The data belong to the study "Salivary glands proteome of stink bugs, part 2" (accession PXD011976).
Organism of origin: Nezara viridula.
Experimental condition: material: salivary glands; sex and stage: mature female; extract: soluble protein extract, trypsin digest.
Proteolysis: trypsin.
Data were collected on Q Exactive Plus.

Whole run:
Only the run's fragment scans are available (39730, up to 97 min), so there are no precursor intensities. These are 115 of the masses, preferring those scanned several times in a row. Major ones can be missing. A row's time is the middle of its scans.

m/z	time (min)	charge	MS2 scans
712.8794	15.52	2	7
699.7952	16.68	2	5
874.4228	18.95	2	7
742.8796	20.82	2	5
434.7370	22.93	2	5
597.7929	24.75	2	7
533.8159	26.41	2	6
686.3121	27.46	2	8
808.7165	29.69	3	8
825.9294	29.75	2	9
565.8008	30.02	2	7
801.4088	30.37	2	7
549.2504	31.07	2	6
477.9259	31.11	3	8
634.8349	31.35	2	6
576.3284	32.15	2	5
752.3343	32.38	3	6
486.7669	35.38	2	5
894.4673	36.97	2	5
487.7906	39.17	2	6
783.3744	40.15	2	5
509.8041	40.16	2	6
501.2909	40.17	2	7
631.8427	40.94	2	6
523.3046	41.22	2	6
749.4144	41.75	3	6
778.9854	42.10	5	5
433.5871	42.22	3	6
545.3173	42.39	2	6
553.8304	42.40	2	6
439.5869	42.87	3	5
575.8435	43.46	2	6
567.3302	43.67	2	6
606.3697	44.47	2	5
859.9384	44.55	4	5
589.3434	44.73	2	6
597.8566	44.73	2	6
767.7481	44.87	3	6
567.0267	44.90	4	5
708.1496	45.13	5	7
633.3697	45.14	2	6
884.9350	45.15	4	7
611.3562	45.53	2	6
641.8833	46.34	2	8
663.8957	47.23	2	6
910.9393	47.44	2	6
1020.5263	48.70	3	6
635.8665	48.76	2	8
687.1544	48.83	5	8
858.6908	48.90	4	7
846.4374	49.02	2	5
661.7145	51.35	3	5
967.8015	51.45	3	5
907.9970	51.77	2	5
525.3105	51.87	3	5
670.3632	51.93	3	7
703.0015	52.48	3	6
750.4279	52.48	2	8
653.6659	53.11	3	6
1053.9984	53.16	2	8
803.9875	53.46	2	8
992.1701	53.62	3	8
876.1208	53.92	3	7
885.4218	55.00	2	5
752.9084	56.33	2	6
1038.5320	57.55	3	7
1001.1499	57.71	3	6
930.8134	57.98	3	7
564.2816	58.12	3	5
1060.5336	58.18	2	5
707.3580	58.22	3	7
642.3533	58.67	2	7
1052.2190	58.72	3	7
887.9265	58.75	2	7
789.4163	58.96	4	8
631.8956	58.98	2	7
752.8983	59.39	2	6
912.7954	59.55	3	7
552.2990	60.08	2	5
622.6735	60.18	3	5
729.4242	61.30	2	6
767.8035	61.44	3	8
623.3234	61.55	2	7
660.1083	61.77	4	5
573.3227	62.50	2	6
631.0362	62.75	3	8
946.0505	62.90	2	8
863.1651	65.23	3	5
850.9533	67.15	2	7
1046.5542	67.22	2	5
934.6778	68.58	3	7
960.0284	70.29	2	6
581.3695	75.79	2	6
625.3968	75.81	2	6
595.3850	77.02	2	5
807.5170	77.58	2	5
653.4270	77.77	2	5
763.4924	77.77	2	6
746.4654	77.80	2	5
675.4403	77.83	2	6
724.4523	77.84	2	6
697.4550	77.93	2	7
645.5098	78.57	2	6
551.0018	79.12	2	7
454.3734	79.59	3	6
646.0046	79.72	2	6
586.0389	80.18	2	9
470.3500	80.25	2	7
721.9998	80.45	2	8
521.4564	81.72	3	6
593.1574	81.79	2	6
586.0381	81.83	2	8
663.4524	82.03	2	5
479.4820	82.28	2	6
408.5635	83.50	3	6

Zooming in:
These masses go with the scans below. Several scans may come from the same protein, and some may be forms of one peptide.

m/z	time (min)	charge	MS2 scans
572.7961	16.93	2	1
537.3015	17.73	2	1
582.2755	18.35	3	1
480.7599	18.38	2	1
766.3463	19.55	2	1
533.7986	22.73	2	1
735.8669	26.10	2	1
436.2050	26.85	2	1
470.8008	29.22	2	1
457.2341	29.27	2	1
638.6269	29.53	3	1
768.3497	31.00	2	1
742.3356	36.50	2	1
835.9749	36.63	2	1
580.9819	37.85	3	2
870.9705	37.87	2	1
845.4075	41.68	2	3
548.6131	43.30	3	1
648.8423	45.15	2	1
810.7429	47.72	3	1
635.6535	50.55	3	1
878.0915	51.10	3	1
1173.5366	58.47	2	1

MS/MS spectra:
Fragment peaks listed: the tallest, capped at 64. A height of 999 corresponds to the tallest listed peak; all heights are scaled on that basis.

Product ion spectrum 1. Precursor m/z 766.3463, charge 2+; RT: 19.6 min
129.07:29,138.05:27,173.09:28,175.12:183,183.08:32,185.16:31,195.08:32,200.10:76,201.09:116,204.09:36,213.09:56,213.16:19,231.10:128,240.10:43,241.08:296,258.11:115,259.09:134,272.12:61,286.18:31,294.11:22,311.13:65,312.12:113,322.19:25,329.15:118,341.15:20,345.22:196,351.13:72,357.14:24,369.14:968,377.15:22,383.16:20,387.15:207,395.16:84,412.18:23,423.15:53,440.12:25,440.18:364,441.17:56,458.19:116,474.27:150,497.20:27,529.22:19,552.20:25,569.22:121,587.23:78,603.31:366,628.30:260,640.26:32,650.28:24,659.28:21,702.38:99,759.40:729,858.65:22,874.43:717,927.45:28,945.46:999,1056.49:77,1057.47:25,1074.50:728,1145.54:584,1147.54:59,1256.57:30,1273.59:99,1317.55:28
Peak annotations: int(AE-CO) = 173.09, y1 = 175.12, int(AE-H2O) = 183.08, int(QA) = 200.10, int(AE) = 201.09, a2 = 231.10, int(EQ-H2O) = 240.10, b2-H2O = 241.08, int(EQ) = 258.11, b2 = 259.09, int(AEA) = 272.12, int(EQA-H2O) = 311.13, int(EQA) = 329.15, y3 = 345.22, b3-H2O = 369.14, b3 = 387.15, b4-H2O = 440.18, b4 = 458.19, y4 = 474.27, b5-H2O = 569.22, b5 = 587.23, y5 = 603.31, y12-H2O++ = 628.30, b6-H2O = 640.26, y6 = 702.38, y7 = 759.40, y8 = 874.43, y9-H2O = 927.45, y9 = 945.46, y10-H2O = 1056.49, y10-NH3 = 1057.47, y10 = 1074.50, y11 = 1145.54, y12-NH3 = 1256.57, y12 = 1273.59
Shortlist:
- EEQAEADGVEEGIR - 99%

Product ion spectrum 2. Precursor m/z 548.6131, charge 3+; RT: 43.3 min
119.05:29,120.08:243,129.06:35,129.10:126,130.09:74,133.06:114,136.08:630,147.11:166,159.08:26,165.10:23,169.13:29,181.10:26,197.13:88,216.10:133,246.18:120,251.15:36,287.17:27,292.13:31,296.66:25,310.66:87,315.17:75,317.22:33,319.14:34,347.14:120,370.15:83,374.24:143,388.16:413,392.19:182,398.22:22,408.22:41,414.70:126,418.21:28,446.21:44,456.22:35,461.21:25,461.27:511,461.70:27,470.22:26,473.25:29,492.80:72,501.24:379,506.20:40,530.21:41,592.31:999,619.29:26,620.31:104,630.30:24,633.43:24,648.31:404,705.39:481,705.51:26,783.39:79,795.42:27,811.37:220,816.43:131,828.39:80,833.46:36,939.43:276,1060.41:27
Peak annotations: immonium F = 120.08, int(GA) = 129.06, y1-H2O = 129.10, y1-NH3 = 130.09, immonium Y = 136.08, y1 = 147.11, int(SGA) = 216.10, y2 = 246.18, int(HI) = 251.15, int(YQ) = 292.13, y6++ = 296.66, int(SGAV) = 315.17, y3 = 317.22, int(MSGA) = 347.14, b3-H2O = 370.15, y4 = 374.24, b3 = 388.16, int(HIF) = 398.22, y8-H2O++ = 408.22, b7-H2O++ = 461.21, y5 = 461.27, b7-NH3++ = 461.70, b7++ = 470.22, a4 = 473.25, b4 = 501.24, y6 = 592.31, a5 = 620.31, b5-H2O = 630.30, b5 = 648.31, y7 = 705.39, a6 = 783.39, b6 = 811.37, y8-NH3 = 816.43, y8 = 833.46, b7 = 939.43
Shortlist:
- SYHIFYQIMSGAVK - 99%

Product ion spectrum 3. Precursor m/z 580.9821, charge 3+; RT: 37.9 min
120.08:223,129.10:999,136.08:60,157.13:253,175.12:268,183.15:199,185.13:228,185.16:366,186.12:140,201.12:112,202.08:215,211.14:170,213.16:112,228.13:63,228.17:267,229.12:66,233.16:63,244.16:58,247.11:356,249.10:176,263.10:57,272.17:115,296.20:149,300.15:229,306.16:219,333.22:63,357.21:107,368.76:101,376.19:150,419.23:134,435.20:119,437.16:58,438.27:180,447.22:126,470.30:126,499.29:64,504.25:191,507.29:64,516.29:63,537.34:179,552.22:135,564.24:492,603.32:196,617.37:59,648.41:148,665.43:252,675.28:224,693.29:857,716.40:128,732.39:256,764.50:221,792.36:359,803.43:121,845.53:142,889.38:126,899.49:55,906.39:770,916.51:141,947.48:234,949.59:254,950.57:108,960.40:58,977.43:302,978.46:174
Peak annotations: y1 = 175.12, int(VE-CO) = 201.12, b2-NH3 = 211.14, int(LN) = 228.13, b2 = 228.17, int(VE) = 229.12, y2 = 306.16, b6++ = 333.22, y3 = 435.20, int(PLLN) = 438.27, int(PLLNV) = 537.34, y4 = 564.24, b6-NH3 = 648.41, b6 = 665.43, y5-H2O = 675.28, y5 = 693.29, b7 = 764.50, y6 = 792.36, y7-NH3 = 889.38, y7 = 906.39, y8-NH3 = 960.40, y8 = 977.43
Shortlist:
- VKPLLNVANVEEEMR - 99%

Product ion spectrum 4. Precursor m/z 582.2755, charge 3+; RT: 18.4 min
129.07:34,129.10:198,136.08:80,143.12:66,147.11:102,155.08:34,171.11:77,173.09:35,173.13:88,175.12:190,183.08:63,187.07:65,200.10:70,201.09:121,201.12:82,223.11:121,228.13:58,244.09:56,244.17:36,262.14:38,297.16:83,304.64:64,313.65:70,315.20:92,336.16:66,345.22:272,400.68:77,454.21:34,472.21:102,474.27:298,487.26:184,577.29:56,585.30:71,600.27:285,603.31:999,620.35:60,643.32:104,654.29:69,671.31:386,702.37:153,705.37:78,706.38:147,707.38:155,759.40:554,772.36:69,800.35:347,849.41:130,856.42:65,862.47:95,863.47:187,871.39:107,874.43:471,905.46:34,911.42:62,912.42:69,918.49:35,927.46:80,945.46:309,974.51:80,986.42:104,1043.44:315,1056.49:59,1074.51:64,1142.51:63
Compared with scan 1, this peptide measures about 213.13 Da heavier. Shared peaks include scan 1's y3, y4, y5, y6, y7, y8, y9 and y10. Shifted by that mass: scan 1's b2 to 472.21 (b4 here), b3 to 600.27 (b5 here), b4 to 671.31 (b6 here), b5 to 800.35 (b7 here).
Peak annotations: int(GI-CO) = 143.12, int(GI) = 171.11, int(AE-CO) = 173.09, y1 = 175.12, int(AE-H2O) = 183.08, int(AD) = 187.07, int(QA) = 200.10, int(AE) = 201.09, int(ADG) = 244.09, b6++ = 336.16, y3 = 345.22, b7++ = 400.68, b4-H2O = 454.21, b4 = 472.21, y4 = 474.27, y5-H2O = 585.30, b5 = 600.27, y5 = 603.31, a6 = 643.32, b6-NH3 = 654.29, b6 = 671.31, y6 = 702.37, y7 = 759.40, a7 = 772.36, b7 = 800.35, y8-H2O = 856.42, b8 = 871.39, y8 = 874.43, y9-H2O = 927.46, y9 = 945.46, b9 = 986.42, b10 = 1043.44, y10-H2O = 1056.49, y10 = 1074.51, b11 = 1142.51
Shortlist:
- GREEQAEADGVEEGIR - 99%

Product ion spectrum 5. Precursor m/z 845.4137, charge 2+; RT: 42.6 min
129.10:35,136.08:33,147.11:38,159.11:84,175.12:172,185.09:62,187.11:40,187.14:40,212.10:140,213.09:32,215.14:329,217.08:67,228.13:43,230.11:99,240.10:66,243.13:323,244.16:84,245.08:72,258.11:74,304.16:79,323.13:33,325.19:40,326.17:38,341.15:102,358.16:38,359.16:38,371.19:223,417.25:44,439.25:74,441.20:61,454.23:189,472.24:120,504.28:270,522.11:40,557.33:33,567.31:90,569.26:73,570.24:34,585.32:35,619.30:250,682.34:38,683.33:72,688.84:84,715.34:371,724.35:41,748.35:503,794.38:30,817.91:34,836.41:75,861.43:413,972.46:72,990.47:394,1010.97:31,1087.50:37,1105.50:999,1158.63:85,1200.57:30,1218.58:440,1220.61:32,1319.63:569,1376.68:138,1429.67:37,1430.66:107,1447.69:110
Peak annotations: y1 = 175.12, int(QT-H2O) = 212.10, a2 = 215.14, int(DE-CO) = 217.08, int(QT) = 230.11, int(EQ-H2O) = 240.10, b2 = 243.13, int(DE) = 245.08, int(EQ) = 258.11, y2 = 304.16, int(EQT-H2O) = 341.15, int(LDE) = 358.16, int(EQT) = 359.16, b3 = 371.19, y3 = 417.25, b4-H2O = 454.23, b4 = 472.24, y4 = 504.28, a5 = 557.33, b5-H2O = 567.31, b5 = 585.32, y5 = 619.30, b6-H2O = 682.34, y12-H2O++ = 715.34, y12++ = 724.35, y6 = 748.35, precursor-H2O++ = 836.41, y7 = 861.43, y8-H2O = 972.46, y8 = 990.47, y9 = 1105.50, y10-H2O = 1200.57, y10 = 1218.58, y11 = 1319.63, y12-H2O = 1429.67, y12-NH3 = 1430.66, y12 = 1447.69
Shortlist:
- LEQTLDELEDSLER - 99%

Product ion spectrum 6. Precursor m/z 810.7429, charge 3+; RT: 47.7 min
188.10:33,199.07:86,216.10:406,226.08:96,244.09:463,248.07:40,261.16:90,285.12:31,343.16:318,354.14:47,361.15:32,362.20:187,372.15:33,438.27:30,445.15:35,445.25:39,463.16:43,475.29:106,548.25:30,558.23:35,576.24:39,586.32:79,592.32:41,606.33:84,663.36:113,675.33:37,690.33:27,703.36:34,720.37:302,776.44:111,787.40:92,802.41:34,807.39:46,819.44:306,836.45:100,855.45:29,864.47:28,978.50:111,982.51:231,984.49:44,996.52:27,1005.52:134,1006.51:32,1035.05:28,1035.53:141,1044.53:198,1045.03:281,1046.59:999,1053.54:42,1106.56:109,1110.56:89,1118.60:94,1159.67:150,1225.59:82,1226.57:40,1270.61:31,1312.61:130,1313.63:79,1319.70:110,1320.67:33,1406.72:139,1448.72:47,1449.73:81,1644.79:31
Peak annotations: a2 = 216.10, b2-H2O = 226.08, b2 = 244.09, y2 = 261.16, b3 = 343.16, y3 = 362.20, int(PPHI) = 445.25, y4 = 475.29, int(PPHIF) = 592.32, y5 = 606.33, int(PPHIFA) = 663.36, y6 = 720.37, b7 = 787.40, y7-NH3 = 802.41, y7 = 819.44, y8 = 982.51, b9 = 1005.52, y9-H2O = 1035.53, y19++ = 1044.53, y19++ isotope = 1045.03, y9 = 1053.54, y10 = 1110.56, b10 = 1118.60, y11 = 1225.59, y12 = 1312.61, b12 = 1320.67, b14 = 1448.72, b14 isotope = 1449.73
Shortlist:
- NEVPPHIFAISDGAYVNMLTNK - 99%
Likely also present: NTSC(+57.02)LPISQFVDLK (2+), giving b4 = 463.16, b5 = 576.24, y7 = 836.45, y9 = 1046.59, y10 = 1159.67, y11 = 1319.70

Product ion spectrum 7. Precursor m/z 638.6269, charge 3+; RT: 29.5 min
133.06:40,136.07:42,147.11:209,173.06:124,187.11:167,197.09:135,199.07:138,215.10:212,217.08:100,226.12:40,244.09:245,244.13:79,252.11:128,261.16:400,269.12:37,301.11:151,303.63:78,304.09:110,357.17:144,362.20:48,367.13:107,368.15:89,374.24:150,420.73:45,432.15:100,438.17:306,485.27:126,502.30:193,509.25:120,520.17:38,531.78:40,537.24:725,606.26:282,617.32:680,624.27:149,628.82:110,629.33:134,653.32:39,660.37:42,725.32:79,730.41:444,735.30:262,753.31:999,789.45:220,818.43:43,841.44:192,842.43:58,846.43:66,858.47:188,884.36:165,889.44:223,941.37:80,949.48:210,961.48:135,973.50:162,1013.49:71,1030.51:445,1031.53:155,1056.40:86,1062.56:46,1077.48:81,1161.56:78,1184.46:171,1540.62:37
Peak annotations: y1 = 147.11, int(GD) = 173.06, int(VS) = 187.11, int(SE-H2O) = 199.07, int(SE) = 217.08, int(DQ) = 244.09, y2-NH3 = 244.13, b2 = 252.11, y2 = 261.16, b5++ = 269.12, int(NDA) = 301.11, b6-H2O++ = 303.63, int(MGD) = 304.09, int(DQI) = 357.17, b3 = 367.13, b7-H2O++ = 368.15, y3 = 374.24, y7-H2O++ = 420.73, int(MGDQ) = 432.15, b4 = 438.17, y4-NH3 = 485.27, y4 = 502.30, a5 = 509.25, b5 = 537.24, b6-H2O = 606.26, y5 = 617.32, b6 = 624.27, a7 = 725.32, y6 = 730.41, b7-H2O = 735.30, b7 = 753.31, y7-NH3 = 841.44, y7 = 858.47, b8 = 884.36, b9 = 941.37, y8 = 973.50, y9-NH3 = 1013.49, y9 = 1030.51, b10 = 1056.40, y10 = 1161.56, b11 = 1184.46, b14 = 1540.62
Shortlist:
- HNDAVSEMGDQIDQLNK - 99%

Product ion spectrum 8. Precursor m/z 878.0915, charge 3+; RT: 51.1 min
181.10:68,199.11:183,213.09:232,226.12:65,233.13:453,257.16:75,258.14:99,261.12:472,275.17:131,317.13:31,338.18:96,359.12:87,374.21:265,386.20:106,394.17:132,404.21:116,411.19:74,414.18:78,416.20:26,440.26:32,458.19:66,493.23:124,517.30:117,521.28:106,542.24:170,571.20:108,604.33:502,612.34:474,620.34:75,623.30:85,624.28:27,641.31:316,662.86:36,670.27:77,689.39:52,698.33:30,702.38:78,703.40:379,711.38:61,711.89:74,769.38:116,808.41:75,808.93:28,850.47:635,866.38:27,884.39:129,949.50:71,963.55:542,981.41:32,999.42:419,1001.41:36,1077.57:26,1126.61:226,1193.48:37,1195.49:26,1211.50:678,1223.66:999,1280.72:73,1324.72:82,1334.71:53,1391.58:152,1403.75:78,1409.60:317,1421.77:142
Peak annotations: int(PT-H2O) = 181.10, int(PT) = 199.11, int(DP) = 213.09, b3 = 226.12, int(PY-CO) = 233.13, y2-H2O = 257.16, y2-NH3 = 258.14, int(PY) = 261.12, y2 = 275.17, int(GMQ) = 317.13, int(GADD) = 359.12, int(PYL) = 374.21, y3-H2O = 386.20, y3 = 404.21, int(PDPT) = 411.19, b5 = 414.18, int(GMQV) = 416.20, y4 = 517.30, int(PYLF) = 521.28, b6 = 542.24, y5 = 604.33, y10++ = 612.34, int(PYLFV) = 620.34, b7-H2O = 623.30, b7-NH3 = 624.28, b7 = 641.31, y11++ = 662.86, b8 = 698.33, y12-H2O++ = 702.38, y6 = 703.40, y12++ = 711.38, y12++ isotope = 711.89, y14-H2O++ = 808.41, y7 = 850.47, b10-H2O = 866.38, b10 = 884.39, y8 = 963.55, b11-H2O = 981.41, b11 = 999.42, y9 = 1126.61, b13-H2O = 1193.48, b13 = 1211.50, y10 = 1223.66, y11 = 1324.72, b15-H2O = 1391.58, y12-H2O = 1403.75, b15 = 1409.60, y12 = 1421.77
Shortlist:
- GPAGMQVGADDPDPTPYLFVSLEQK - 99%

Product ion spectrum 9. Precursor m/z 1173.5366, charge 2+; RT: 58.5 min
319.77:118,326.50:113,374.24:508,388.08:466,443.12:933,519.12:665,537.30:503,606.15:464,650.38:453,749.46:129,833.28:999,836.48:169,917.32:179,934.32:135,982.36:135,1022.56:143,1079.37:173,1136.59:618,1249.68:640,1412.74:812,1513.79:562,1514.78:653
Peak annotations: y3 = 374.24, b3 = 388.08, b4 = 519.12, y4 = 537.30, b5 = 606.15, y5 = 650.38, y6 = 749.46, b7 = 833.28, y7 = 836.48, b8 = 934.32, y9 = 1022.56, b9-H2O = 1079.37, y10 = 1136.59, y11 = 1249.68, y12 = 1412.74, y13 = 1513.79, y13 isotope = 1514.78
Shortlist:
- C(+39.99)EDMSNLTYLNDASVLYNLK - 70%

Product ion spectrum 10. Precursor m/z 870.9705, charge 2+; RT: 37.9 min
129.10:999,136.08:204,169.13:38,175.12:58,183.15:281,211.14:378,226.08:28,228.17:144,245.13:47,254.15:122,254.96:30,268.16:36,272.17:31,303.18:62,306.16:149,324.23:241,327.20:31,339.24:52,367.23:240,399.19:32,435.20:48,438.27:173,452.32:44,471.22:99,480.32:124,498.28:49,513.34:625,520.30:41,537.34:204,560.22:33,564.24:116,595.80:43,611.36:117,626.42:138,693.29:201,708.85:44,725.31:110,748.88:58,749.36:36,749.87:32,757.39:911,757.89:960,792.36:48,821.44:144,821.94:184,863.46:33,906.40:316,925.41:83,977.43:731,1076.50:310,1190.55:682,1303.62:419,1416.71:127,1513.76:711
Same neutral mass as scan 3, in a different charge state and at about the same time. The peaks in common include scan 3's y1, y2, y3, y4, y5, y6, y7 and y8.
Peak annotations: y1 = 175.12, b2-NH3 = 211.14, b2 = 228.17, y2 = 306.16, int(PLL) = 324.23, int(LNV) = 327.20, int(KPL) = 339.24, y3 = 435.20, int(PLLN) = 438.27, int(KPLL) = 452.32, int(PLLNV) = 537.34, y4 = 564.24, y5 = 693.29, y13-NH3++ = 748.88, y13++ = 757.39, y13++ isotope = 757.89, y6 = 792.36, y14++ = 821.44, y14++ isotope = 821.94, y7 = 906.40, y8 = 977.43, y9 = 1076.50, y10 = 1190.55, y11 = 1303.62, y12 = 1416.71, y13 = 1513.76
Shortlist:
- VKPLLNVANVEEEMR - 99%

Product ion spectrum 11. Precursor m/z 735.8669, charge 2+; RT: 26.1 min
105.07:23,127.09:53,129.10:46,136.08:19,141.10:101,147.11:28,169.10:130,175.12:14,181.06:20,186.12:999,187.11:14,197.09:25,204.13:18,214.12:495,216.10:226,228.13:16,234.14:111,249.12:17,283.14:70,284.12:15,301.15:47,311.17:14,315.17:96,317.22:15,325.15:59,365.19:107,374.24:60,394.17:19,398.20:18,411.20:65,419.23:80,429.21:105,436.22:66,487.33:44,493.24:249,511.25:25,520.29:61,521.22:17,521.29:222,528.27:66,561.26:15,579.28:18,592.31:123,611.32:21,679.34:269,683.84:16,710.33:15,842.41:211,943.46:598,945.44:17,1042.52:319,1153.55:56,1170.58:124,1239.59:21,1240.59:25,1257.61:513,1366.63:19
Peak annotations: y1-H2O = 129.10, immonium Y = 136.08, y1 = 147.11, int(VS-H2O) = 169.10, a2 = 186.12, int(VS) = 187.11, b2-NH3 = 197.09, b2 = 214.12, int(SQ) = 216.10, int(QV) = 228.13, y2 = 234.14, b3-H2O = 283.14, b3-NH3 = 284.12, b3 = 301.15, int(VSQ) = 315.17, y3 = 365.19, b4-H2O = 411.20, b4 = 429.21, y4 = 436.22, y5 = 493.24, b5-NH3 = 511.25, b5 = 528.27, y6 = 592.31, b6-H2O = 611.32, y7 = 679.34, y8 = 842.41, y9 = 943.46, y10 = 1042.52, y11-NH3 = 1153.55, y11 = 1170.58, y12-H2O = 1239.59, y12-NH3 = 1240.59, y12 = 1257.61
Shortlist:
- NVSQVTYSVGAMSK - 99%

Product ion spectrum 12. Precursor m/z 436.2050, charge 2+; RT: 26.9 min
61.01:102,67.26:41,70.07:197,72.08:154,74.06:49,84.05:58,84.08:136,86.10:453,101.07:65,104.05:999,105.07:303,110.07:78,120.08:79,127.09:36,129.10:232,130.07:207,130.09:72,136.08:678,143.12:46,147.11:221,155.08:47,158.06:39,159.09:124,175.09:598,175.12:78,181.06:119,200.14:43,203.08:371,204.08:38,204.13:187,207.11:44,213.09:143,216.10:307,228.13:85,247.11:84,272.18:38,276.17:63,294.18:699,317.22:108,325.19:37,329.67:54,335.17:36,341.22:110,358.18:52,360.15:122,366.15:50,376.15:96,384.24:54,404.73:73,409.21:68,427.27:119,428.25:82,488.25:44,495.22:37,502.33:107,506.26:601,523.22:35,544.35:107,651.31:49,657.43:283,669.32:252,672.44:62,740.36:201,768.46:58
Peak annotations: immonium P = 70.07, immonium K-NH3 = 84.08, immonium M = 104.05, immonium F = 120.08, y1-H2O = 129.10, y1-NH3 = 130.09, immonium Y = 136.08, y1 = 147.11, a2 = 175.09, b2 = 203.08, int(PD) = 213.09, y2-H2O = 276.17, y2 = 294.18, y5++ = 335.17, int(PDF) = 360.15, b3 = 366.15, int(YPD) = 376.15, y3 = 409.21, y4-H2O = 488.25, y4 = 506.26, int(YPDF) = 523.22, y5-H2O = 651.31, y5 = 669.32, y6 = 740.36
Shortlist:
- MAYPDFK - 99%

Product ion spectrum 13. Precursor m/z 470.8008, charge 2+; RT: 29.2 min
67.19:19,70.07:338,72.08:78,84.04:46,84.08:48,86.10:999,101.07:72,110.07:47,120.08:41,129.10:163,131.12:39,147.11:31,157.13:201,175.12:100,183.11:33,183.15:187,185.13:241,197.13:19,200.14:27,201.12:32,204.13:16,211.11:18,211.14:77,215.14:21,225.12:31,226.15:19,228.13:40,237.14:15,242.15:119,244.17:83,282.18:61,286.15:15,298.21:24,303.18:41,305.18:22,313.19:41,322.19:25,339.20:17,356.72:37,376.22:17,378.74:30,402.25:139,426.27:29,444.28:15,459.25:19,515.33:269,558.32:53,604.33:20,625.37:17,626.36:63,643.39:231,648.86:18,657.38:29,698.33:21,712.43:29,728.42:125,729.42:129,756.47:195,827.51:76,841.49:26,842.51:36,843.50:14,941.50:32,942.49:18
Peak annotations: immonium V = 72.08, immonium Q-NH3 = 84.04, immonium L/I = 86.10, immonium Q = 101.07, a2 = 157.13, y1 = 175.12, b2 = 185.13, int(VQ-CO) = 200.14, int(VQ) = 228.13, int(LQ) = 242.15, y2-NH3 = 286.15, b3 = 298.21, y2 = 303.18, y6++ = 378.74, y3 = 402.25, b4 = 426.27, y4 = 515.33, y5-NH3 = 626.36, y5 = 643.39, y6 = 756.47, y7 = 827.51
Shortlist:
- LALQIVQR - 99%

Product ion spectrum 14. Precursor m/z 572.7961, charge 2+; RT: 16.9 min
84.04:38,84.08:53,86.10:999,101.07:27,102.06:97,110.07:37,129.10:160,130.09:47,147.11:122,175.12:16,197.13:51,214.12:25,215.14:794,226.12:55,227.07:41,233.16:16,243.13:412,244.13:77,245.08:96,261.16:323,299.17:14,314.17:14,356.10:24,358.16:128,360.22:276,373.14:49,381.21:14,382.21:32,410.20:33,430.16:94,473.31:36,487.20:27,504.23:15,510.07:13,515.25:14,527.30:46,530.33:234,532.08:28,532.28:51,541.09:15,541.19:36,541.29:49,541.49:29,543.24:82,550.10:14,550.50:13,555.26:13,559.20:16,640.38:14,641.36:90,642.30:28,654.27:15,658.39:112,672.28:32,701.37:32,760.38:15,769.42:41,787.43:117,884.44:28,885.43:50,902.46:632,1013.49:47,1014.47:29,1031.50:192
Peak annotations: immonium E-H2O = 84.04, immonium K-NH3 = 84.08, immonium L/I = 86.10, immonium Q = 101.07, immonium E = 102.06, y1-H2O = 129.10, y1-NH3 = 130.09, y1 = 147.11, int(VN) = 214.12, a2 = 215.14, int(ED-H2O) = 227.07, b2 = 243.13, y2-NH3 = 244.13, int(ED) = 245.08, y2 = 261.16, int(QGI) = 299.17, b3 = 358.16, y3 = 360.22, int(DEQ) = 373.14, int(DEQG) = 430.16, y4 = 473.31, b4 = 487.20, y5 = 530.33, y6-NH3 = 641.36, b6-H2O = 654.27, y6 = 658.39, b6 = 672.28, y7-H2O = 769.42, y7 = 787.43, y8-NH3 = 885.43, y8 = 902.46, y9-H2O = 1013.49, y9-NH3 = 1014.47, y9 = 1031.50
Shortlist:
- LEDEQGIVNK - 99%

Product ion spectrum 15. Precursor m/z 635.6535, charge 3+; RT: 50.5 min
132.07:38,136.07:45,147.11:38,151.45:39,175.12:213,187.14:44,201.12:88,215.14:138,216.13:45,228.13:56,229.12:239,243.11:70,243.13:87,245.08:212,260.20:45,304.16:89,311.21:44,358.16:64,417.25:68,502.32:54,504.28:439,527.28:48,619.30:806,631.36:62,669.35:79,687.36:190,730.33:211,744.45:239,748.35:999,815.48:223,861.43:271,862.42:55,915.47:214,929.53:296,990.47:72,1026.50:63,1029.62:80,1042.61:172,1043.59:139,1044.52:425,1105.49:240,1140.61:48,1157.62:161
Against scan 5, the neutral mass is about 215.13 Da heavier. Recurring here: scan 5's y2, y3, y4, y5, y6, y7, y8 and y9. Moved by the same mass: scan 5's b4 to 687.36 (b6 here).
Peak annotations: y1 = 175.12, int(TL-CO) = 187.14, int(SL) = 201.12, int(TL) = 215.14, b2 = 216.13, int(LD) = 229.12, int(LE) = 243.13, int(DE) = 245.08, y2 = 304.16, b3-H2O = 311.21, int(LDE) = 358.16, y3 = 417.25, y4 = 504.28, y5 = 619.30, b6-H2O = 669.35, b6 = 687.36, y6-H2O = 730.33, y6 = 748.35, y7 = 861.43, b8 = 915.47, y8 = 990.47, b9-H2O = 1026.50, b9 = 1044.52, y9 = 1105.49
Shortlist:
- SKLEQTLDELEDSLER - 99%

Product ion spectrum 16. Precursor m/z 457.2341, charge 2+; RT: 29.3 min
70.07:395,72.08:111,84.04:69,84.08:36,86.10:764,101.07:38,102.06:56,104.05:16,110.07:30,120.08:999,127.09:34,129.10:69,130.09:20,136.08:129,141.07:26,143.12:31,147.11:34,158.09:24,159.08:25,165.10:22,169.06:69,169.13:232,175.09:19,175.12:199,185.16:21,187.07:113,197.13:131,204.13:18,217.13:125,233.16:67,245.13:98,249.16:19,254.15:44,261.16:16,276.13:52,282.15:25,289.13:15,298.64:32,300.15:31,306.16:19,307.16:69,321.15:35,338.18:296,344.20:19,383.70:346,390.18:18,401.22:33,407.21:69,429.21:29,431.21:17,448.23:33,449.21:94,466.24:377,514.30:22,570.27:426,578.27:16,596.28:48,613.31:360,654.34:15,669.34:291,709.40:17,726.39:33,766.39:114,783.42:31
Peak annotations: immonium P = 70.07, immonium V = 72.08, immonium M = 104.05, immonium F = 120.08, immonium Y = 136.08, y1-NH3 = 158.09, int(PV-CO) = 169.13, y1 = 175.12, int(PV) = 197.13, a2 = 217.13, b2 = 245.13, y2-NH3 = 289.13, y2 = 306.16, b3 = 344.20, y6++ = 383.70, y3-NH3 = 390.18, y3 = 407.21, precursor-H2O++ = 448.23, y4 = 570.27, y5 = 669.34, y6 = 766.39
Shortlist:
- FPVYTMR - 98%
Likely also present: EGLFQYR (2+), giving b2 = 187.07, b3 = 300.15, y2 = 338.18, y3 = 466.24, y4 = 613.31, y6 = 783.42

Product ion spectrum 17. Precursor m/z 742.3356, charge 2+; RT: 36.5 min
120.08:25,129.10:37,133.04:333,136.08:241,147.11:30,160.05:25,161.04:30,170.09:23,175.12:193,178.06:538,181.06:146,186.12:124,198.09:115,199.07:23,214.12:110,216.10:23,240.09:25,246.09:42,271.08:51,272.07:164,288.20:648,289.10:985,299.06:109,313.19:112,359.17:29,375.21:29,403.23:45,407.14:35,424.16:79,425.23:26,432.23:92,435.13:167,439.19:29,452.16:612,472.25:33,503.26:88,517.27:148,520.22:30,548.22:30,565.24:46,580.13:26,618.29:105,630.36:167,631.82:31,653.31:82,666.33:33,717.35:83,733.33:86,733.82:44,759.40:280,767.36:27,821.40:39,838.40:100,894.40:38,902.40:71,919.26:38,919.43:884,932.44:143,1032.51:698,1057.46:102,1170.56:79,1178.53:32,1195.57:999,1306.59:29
Peak annotations: a1 = 133.04, immonium Y = 136.08, y1 = 175.12, b2-H2O = 271.08, b2-NH3 = 272.07, y2 = 288.20, b2 = 289.10, y3 = 403.23, a3 = 424.16, b3-NH3 = 435.13, b3 = 452.16, y4 = 517.27, b4-NH3 = 548.22, b4 = 565.24, y5 = 630.36, y10-H2O++ = 653.31, precursor-H2O++ = 733.33, precursor-NH3++ = 733.82, y6 = 759.40, y7-NH3 = 902.40, y7 = 919.43, y8 = 1032.51, y9 = 1195.57, y10-NH3 = 1306.59
Shortlist:
- C(+57.02)QYLC(+57.02)ELNDLR - 99%

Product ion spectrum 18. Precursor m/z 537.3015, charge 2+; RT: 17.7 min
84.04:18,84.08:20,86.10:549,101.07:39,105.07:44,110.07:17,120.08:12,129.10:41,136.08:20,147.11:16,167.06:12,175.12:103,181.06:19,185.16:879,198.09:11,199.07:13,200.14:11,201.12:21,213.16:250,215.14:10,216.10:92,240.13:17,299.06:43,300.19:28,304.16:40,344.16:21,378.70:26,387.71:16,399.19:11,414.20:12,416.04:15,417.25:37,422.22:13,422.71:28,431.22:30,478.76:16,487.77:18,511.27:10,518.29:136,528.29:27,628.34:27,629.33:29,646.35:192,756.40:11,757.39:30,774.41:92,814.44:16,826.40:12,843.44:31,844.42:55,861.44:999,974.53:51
Peak annotations: immonium E-H2O = 84.04, immonium L/I = 86.10, immonium Q = 101.07, y1 = 175.12, a2 = 185.16, int(SQ-H2O) = 198.09, int(IS) = 201.12, b2 = 213.16, int(TL) = 215.14, int(SQ) = 216.10, b3 = 300.19, y2 = 304.16, int(SQQ) = 344.16, y6-H2O++ = 378.70, y6++ = 387.71, y3 = 417.25, y7-H2O++ = 422.22, y7-NH3++ = 422.71, y7++ = 431.22, y8-H2O++ = 478.76, y8++ = 487.77, y4 = 518.29, precursor-H2O++ = 528.29, y5-H2O = 628.34, y5-NH3 = 629.33, y5 = 646.35, y6-H2O = 756.40, y6-NH3 = 757.39, y6 = 774.41, y7-H2O = 843.44, y7-NH3 = 844.42, y7 = 861.44, y8 = 974.53
Shortlist:
- VISQQTLER - 99%

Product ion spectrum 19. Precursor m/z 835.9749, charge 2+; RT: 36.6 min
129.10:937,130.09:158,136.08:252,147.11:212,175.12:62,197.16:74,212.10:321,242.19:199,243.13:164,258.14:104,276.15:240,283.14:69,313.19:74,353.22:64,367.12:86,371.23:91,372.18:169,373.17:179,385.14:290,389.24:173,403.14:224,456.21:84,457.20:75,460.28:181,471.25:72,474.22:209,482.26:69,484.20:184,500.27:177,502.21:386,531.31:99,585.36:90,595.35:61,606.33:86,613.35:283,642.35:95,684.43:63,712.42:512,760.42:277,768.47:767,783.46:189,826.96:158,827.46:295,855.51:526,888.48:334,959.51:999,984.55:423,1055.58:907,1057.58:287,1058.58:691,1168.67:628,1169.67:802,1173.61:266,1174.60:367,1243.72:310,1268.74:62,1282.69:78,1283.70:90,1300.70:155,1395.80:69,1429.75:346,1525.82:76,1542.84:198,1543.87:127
Peak annotations: y1-H2O = 129.10, y1-NH3 = 130.09, y1 = 147.11, b2 = 242.19, int(LE) = 243.13, y2-H2O = 258.14, y2 = 276.15, b3-H2O = 353.22, b3 = 371.23, int(LEE) = 372.18, y3 = 389.24, y4 = 460.28, int(EELV) = 471.25, b4-H2O = 482.26, b4 = 500.27, y5 = 531.31, a5 = 585.36, b5-H2O = 595.35, b11++ = 606.33, b5 = 613.35, y6-NH3 = 642.35, a6 = 684.43, b6 = 712.42, y7 = 760.42, b7 = 783.46, precursor-H2O++ = 826.96, precursor-NH3++ = 827.46, y8 = 888.48, y9 = 959.51, y10 = 1058.58, b12 = 1282.69, b12 isotope = 1283.70, y12 = 1300.70, y13 = 1429.75, y14 = 1542.84
Shortlist:
- KLEELVAQTQAALEK - 90%

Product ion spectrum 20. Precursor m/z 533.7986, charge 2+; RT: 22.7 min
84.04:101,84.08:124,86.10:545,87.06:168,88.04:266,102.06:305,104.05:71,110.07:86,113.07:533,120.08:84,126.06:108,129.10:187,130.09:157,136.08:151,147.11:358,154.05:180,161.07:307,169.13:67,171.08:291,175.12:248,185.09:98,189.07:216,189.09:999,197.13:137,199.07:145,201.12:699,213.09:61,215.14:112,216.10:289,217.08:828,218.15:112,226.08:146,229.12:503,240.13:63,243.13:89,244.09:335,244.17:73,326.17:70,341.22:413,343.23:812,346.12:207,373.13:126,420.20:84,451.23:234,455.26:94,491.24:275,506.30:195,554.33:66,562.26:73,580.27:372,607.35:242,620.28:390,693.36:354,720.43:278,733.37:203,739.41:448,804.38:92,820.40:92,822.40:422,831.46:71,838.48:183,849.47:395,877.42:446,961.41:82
Peak annotations: immonium Q-NH3 = 84.04, immonium K-NH3 = 84.08, immonium L/I = 86.10, immonium N = 87.06, a1 = 88.04, y1-H2O = 129.10, y1-NH3 = 130.09, y1 = 147.11, a2 = 201.12, b2 = 229.12, y2 = 244.17, y3 = 341.22, y4 = 455.26, y5 = 554.33, y7 = 739.41, y8 = 838.48
Shortlist:
- DLVGQVNPPK - 99%
Likely also present: GMGSLEAMNR (2+), giving y1 = 175.12, b2 = 189.07, y3 = 420.20, y4 = 491.24, y5 = 620.28, y6 = 733.37, y7 = 820.40, y8 = 877.42

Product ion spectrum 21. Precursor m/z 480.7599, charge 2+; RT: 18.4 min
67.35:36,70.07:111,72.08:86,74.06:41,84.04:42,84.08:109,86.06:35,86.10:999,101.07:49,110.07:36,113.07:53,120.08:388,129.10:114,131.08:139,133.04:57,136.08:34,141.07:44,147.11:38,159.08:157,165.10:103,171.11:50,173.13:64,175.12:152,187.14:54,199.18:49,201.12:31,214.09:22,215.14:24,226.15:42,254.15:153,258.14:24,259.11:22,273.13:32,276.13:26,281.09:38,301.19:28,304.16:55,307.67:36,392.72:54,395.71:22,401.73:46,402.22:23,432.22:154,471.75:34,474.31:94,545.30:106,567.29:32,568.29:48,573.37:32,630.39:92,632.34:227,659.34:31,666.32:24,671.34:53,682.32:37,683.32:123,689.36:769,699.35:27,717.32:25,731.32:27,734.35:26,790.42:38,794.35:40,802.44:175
Peak annotations: immonium T = 74.06, immonium E-H2O = 84.04, immonium L/I = 86.10, immonium Q = 101.07, a2 = 131.08, b2-H2O = 141.07, b2 = 159.08, int(LG) = 171.11, int(SL-CO) = 173.13, y1 = 175.12, int(TL-CO) = 187.14, int(SL) = 201.12, int(TL) = 215.14, b3-H2O = 254.15, int(LGS) = 258.14, y2 = 304.16, y5-H2O++ = 307.67, y7-H2O++ = 392.72, y7++ = 401.73, y3 = 432.22, precursor-H2O++ = 471.75, y4 = 545.30, y5 = 632.34, y6-H2O = 671.34, y6 = 689.36, y7 = 802.44
Shortlist:
- GTLGSLQER - 99%

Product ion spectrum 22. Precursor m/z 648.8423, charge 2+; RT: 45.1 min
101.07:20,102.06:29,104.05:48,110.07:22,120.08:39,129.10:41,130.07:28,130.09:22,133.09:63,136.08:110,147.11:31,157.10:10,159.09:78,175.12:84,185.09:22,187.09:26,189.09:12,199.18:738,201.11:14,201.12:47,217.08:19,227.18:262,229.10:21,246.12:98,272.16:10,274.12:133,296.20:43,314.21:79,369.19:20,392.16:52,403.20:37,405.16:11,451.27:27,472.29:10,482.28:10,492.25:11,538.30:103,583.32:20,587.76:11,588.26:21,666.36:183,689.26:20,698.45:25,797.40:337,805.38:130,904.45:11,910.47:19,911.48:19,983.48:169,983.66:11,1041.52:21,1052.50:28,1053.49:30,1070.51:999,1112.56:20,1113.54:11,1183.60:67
Peak annotations: immonium Q = 101.07, immonium M = 104.05, immonium Y = 136.08, immonium W = 159.09, y1 = 175.12, a2 = 199.18, int(IS) = 201.12, b2 = 227.18, int(SW-CO) = 246.12, int(SW) = 274.12, b3-H2O = 296.20, b3 = 314.21, int(SWM) = 405.16, y3 = 451.27, b4-H2O = 482.28, y7++ = 492.25, y4 = 538.30, y5 = 666.36, y6 = 797.40, y7 = 983.48, y8-H2O = 1052.50, y8-NH3 = 1053.49, y8 = 1070.51, y9 = 1183.60
Shortlist:
- IISWMQSYIR - 99%

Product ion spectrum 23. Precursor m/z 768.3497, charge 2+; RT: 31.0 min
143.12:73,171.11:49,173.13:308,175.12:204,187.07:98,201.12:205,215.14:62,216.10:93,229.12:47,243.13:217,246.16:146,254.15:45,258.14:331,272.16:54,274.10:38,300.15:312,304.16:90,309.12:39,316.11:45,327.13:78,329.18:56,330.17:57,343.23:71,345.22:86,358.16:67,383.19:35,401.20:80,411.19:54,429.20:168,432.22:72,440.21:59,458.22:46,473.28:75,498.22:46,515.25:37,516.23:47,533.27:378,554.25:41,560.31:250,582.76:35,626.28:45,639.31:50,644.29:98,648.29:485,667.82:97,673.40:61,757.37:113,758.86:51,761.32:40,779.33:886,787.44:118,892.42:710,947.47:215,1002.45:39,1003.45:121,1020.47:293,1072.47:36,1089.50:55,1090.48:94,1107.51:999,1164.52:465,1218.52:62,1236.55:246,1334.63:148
Peak annotations: y1 = 175.12, b2 = 187.07, int(LE-CO) = 215.14, int(SQ) = 216.10, int(DL) = 229.12, int(LE) = 243.13, a3 = 272.16, b3 = 300.15, y2 = 304.16, int(SQL) = 329.18, int(LES) = 330.17, int(DLE) = 358.16, a4 = 401.20, b4-H2O = 411.19, b4 = 429.20, y3 = 432.22, int(LESQ) = 458.22, b5-H2O = 498.22, b5 = 516.23, y4 = 533.27, y9++ = 554.25, b6-H2O = 626.28, b6 = 644.29, y5 = 648.29, b7 = 757.37, y6-H2O = 761.32, y6 = 779.33, y7 = 892.42, y8 = 1020.47, y9-H2O = 1089.50, y9-NH3 = 1090.48, y9 = 1107.51, y10 = 1236.55
Shortlist:
- ADLESQLMDTQER - 90%
Likely also present: SIGLGC(+57.02)C(+57.02)NLSQVAR (2+), giving b2 = 201.12, y2 = 246.16, b3 = 258.14, y3 = 345.22, y4 = 473.28, y5 = 560.31, y6 = 673.40, y7 = 787.44, y8 = 947.47, y10 = 1164.52, y12 = 1334.63

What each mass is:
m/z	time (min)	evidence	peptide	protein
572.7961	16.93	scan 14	LEDEQGIVNK	Myosin heavy chain (A0A9P0HDG2)
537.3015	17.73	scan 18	VISQQTLER	Myosin heavy chain (A0A9P0HDG2)
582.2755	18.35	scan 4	GREEQAEADGVEEGIR	Myosin heavy chain (A0A9P0HDG2)
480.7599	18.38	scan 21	GTLGSLQER	Myosin heavy chain (A0A9P0HDG2)
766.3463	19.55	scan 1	EEQAEADGVEEGIR	Myosin heavy chain (A0A9P0HDG2)
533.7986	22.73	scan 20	DLVGQVNPPK	a variant or close relative of Myosin heavy chain (A0A9P0HDG2)
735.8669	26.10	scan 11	NVSQVTYSVGAMSK	Myosin heavy chain (A0A9P0HDG2)
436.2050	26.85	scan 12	MAYPDFK	Myosin heavy chain (A0A9P0HDG2)
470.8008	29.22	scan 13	LALQIVQR	Myosin heavy chain (A0A9P0HDG2)
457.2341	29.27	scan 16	FPVYTMR	Myosin heavy chain (A0A9P0HDG2)
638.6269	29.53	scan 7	HNDAVSEMGDQIDQLNK	Myosin heavy chain (A0A9P0HDG2)
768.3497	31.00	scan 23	ADLESQLMDTQER	Myosin heavy chain (A0A9P0HDG2)
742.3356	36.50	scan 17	C(+57.02)QYLC(+57.02)ELNDLR	Myosin heavy chain (A0A9P0HDG2)
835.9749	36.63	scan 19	KLEELVAQTQAALEK	Myosin heavy chain (A0A9P0HDG2)
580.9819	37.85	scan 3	VKPLLNVANVEEEMR	Myosin heavy chain (A0A9P0HDG2)
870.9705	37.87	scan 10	VKPLLNVANVEEEMR	Myosin heavy chain (A0A9P0HDG2)
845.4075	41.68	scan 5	LEQTLDELEDSLER	Myosin heavy chain (A0A9P0HDG2)
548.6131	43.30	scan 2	SYHIFYQIMSGAVK	Myosin heavy chain (A0A9P0HDG2)
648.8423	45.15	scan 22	IISWMQSYIR	Myosin heavy chain (A0A9P0HDG2)
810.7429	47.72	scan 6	NEVPPHIFAISDGAYVNMLTNK	Myosin heavy chain (A0A9P0HDG2)
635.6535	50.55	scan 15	SKLEQTLDELEDSLER	Myosin heavy chain (A0A9P0HDG2)
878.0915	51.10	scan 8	GPAGMQVGADDPDPTPYLFVSLEQK	Myosin heavy chain (A0A9P0HDG2)
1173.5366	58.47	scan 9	C(+39.99)EDMSNLTYLNDASVLYNLK (uncertain)	a variant or close relative of Myosin heavy chain (A0A9P0HDG2), if the peptide is right

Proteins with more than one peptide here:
- Scans 1, 2, 3, 4, 5, 6, 7, 8, 10, 11, 12, 13, 14, 15, 16, 17, 18, 19, 20, 21, 22 and 23: 21 peptides of Myosin heavy chain (NEZAVI_LOCUS9245, A0A9P0HDG2) or of its close relatives. Scan 9 may belong here too.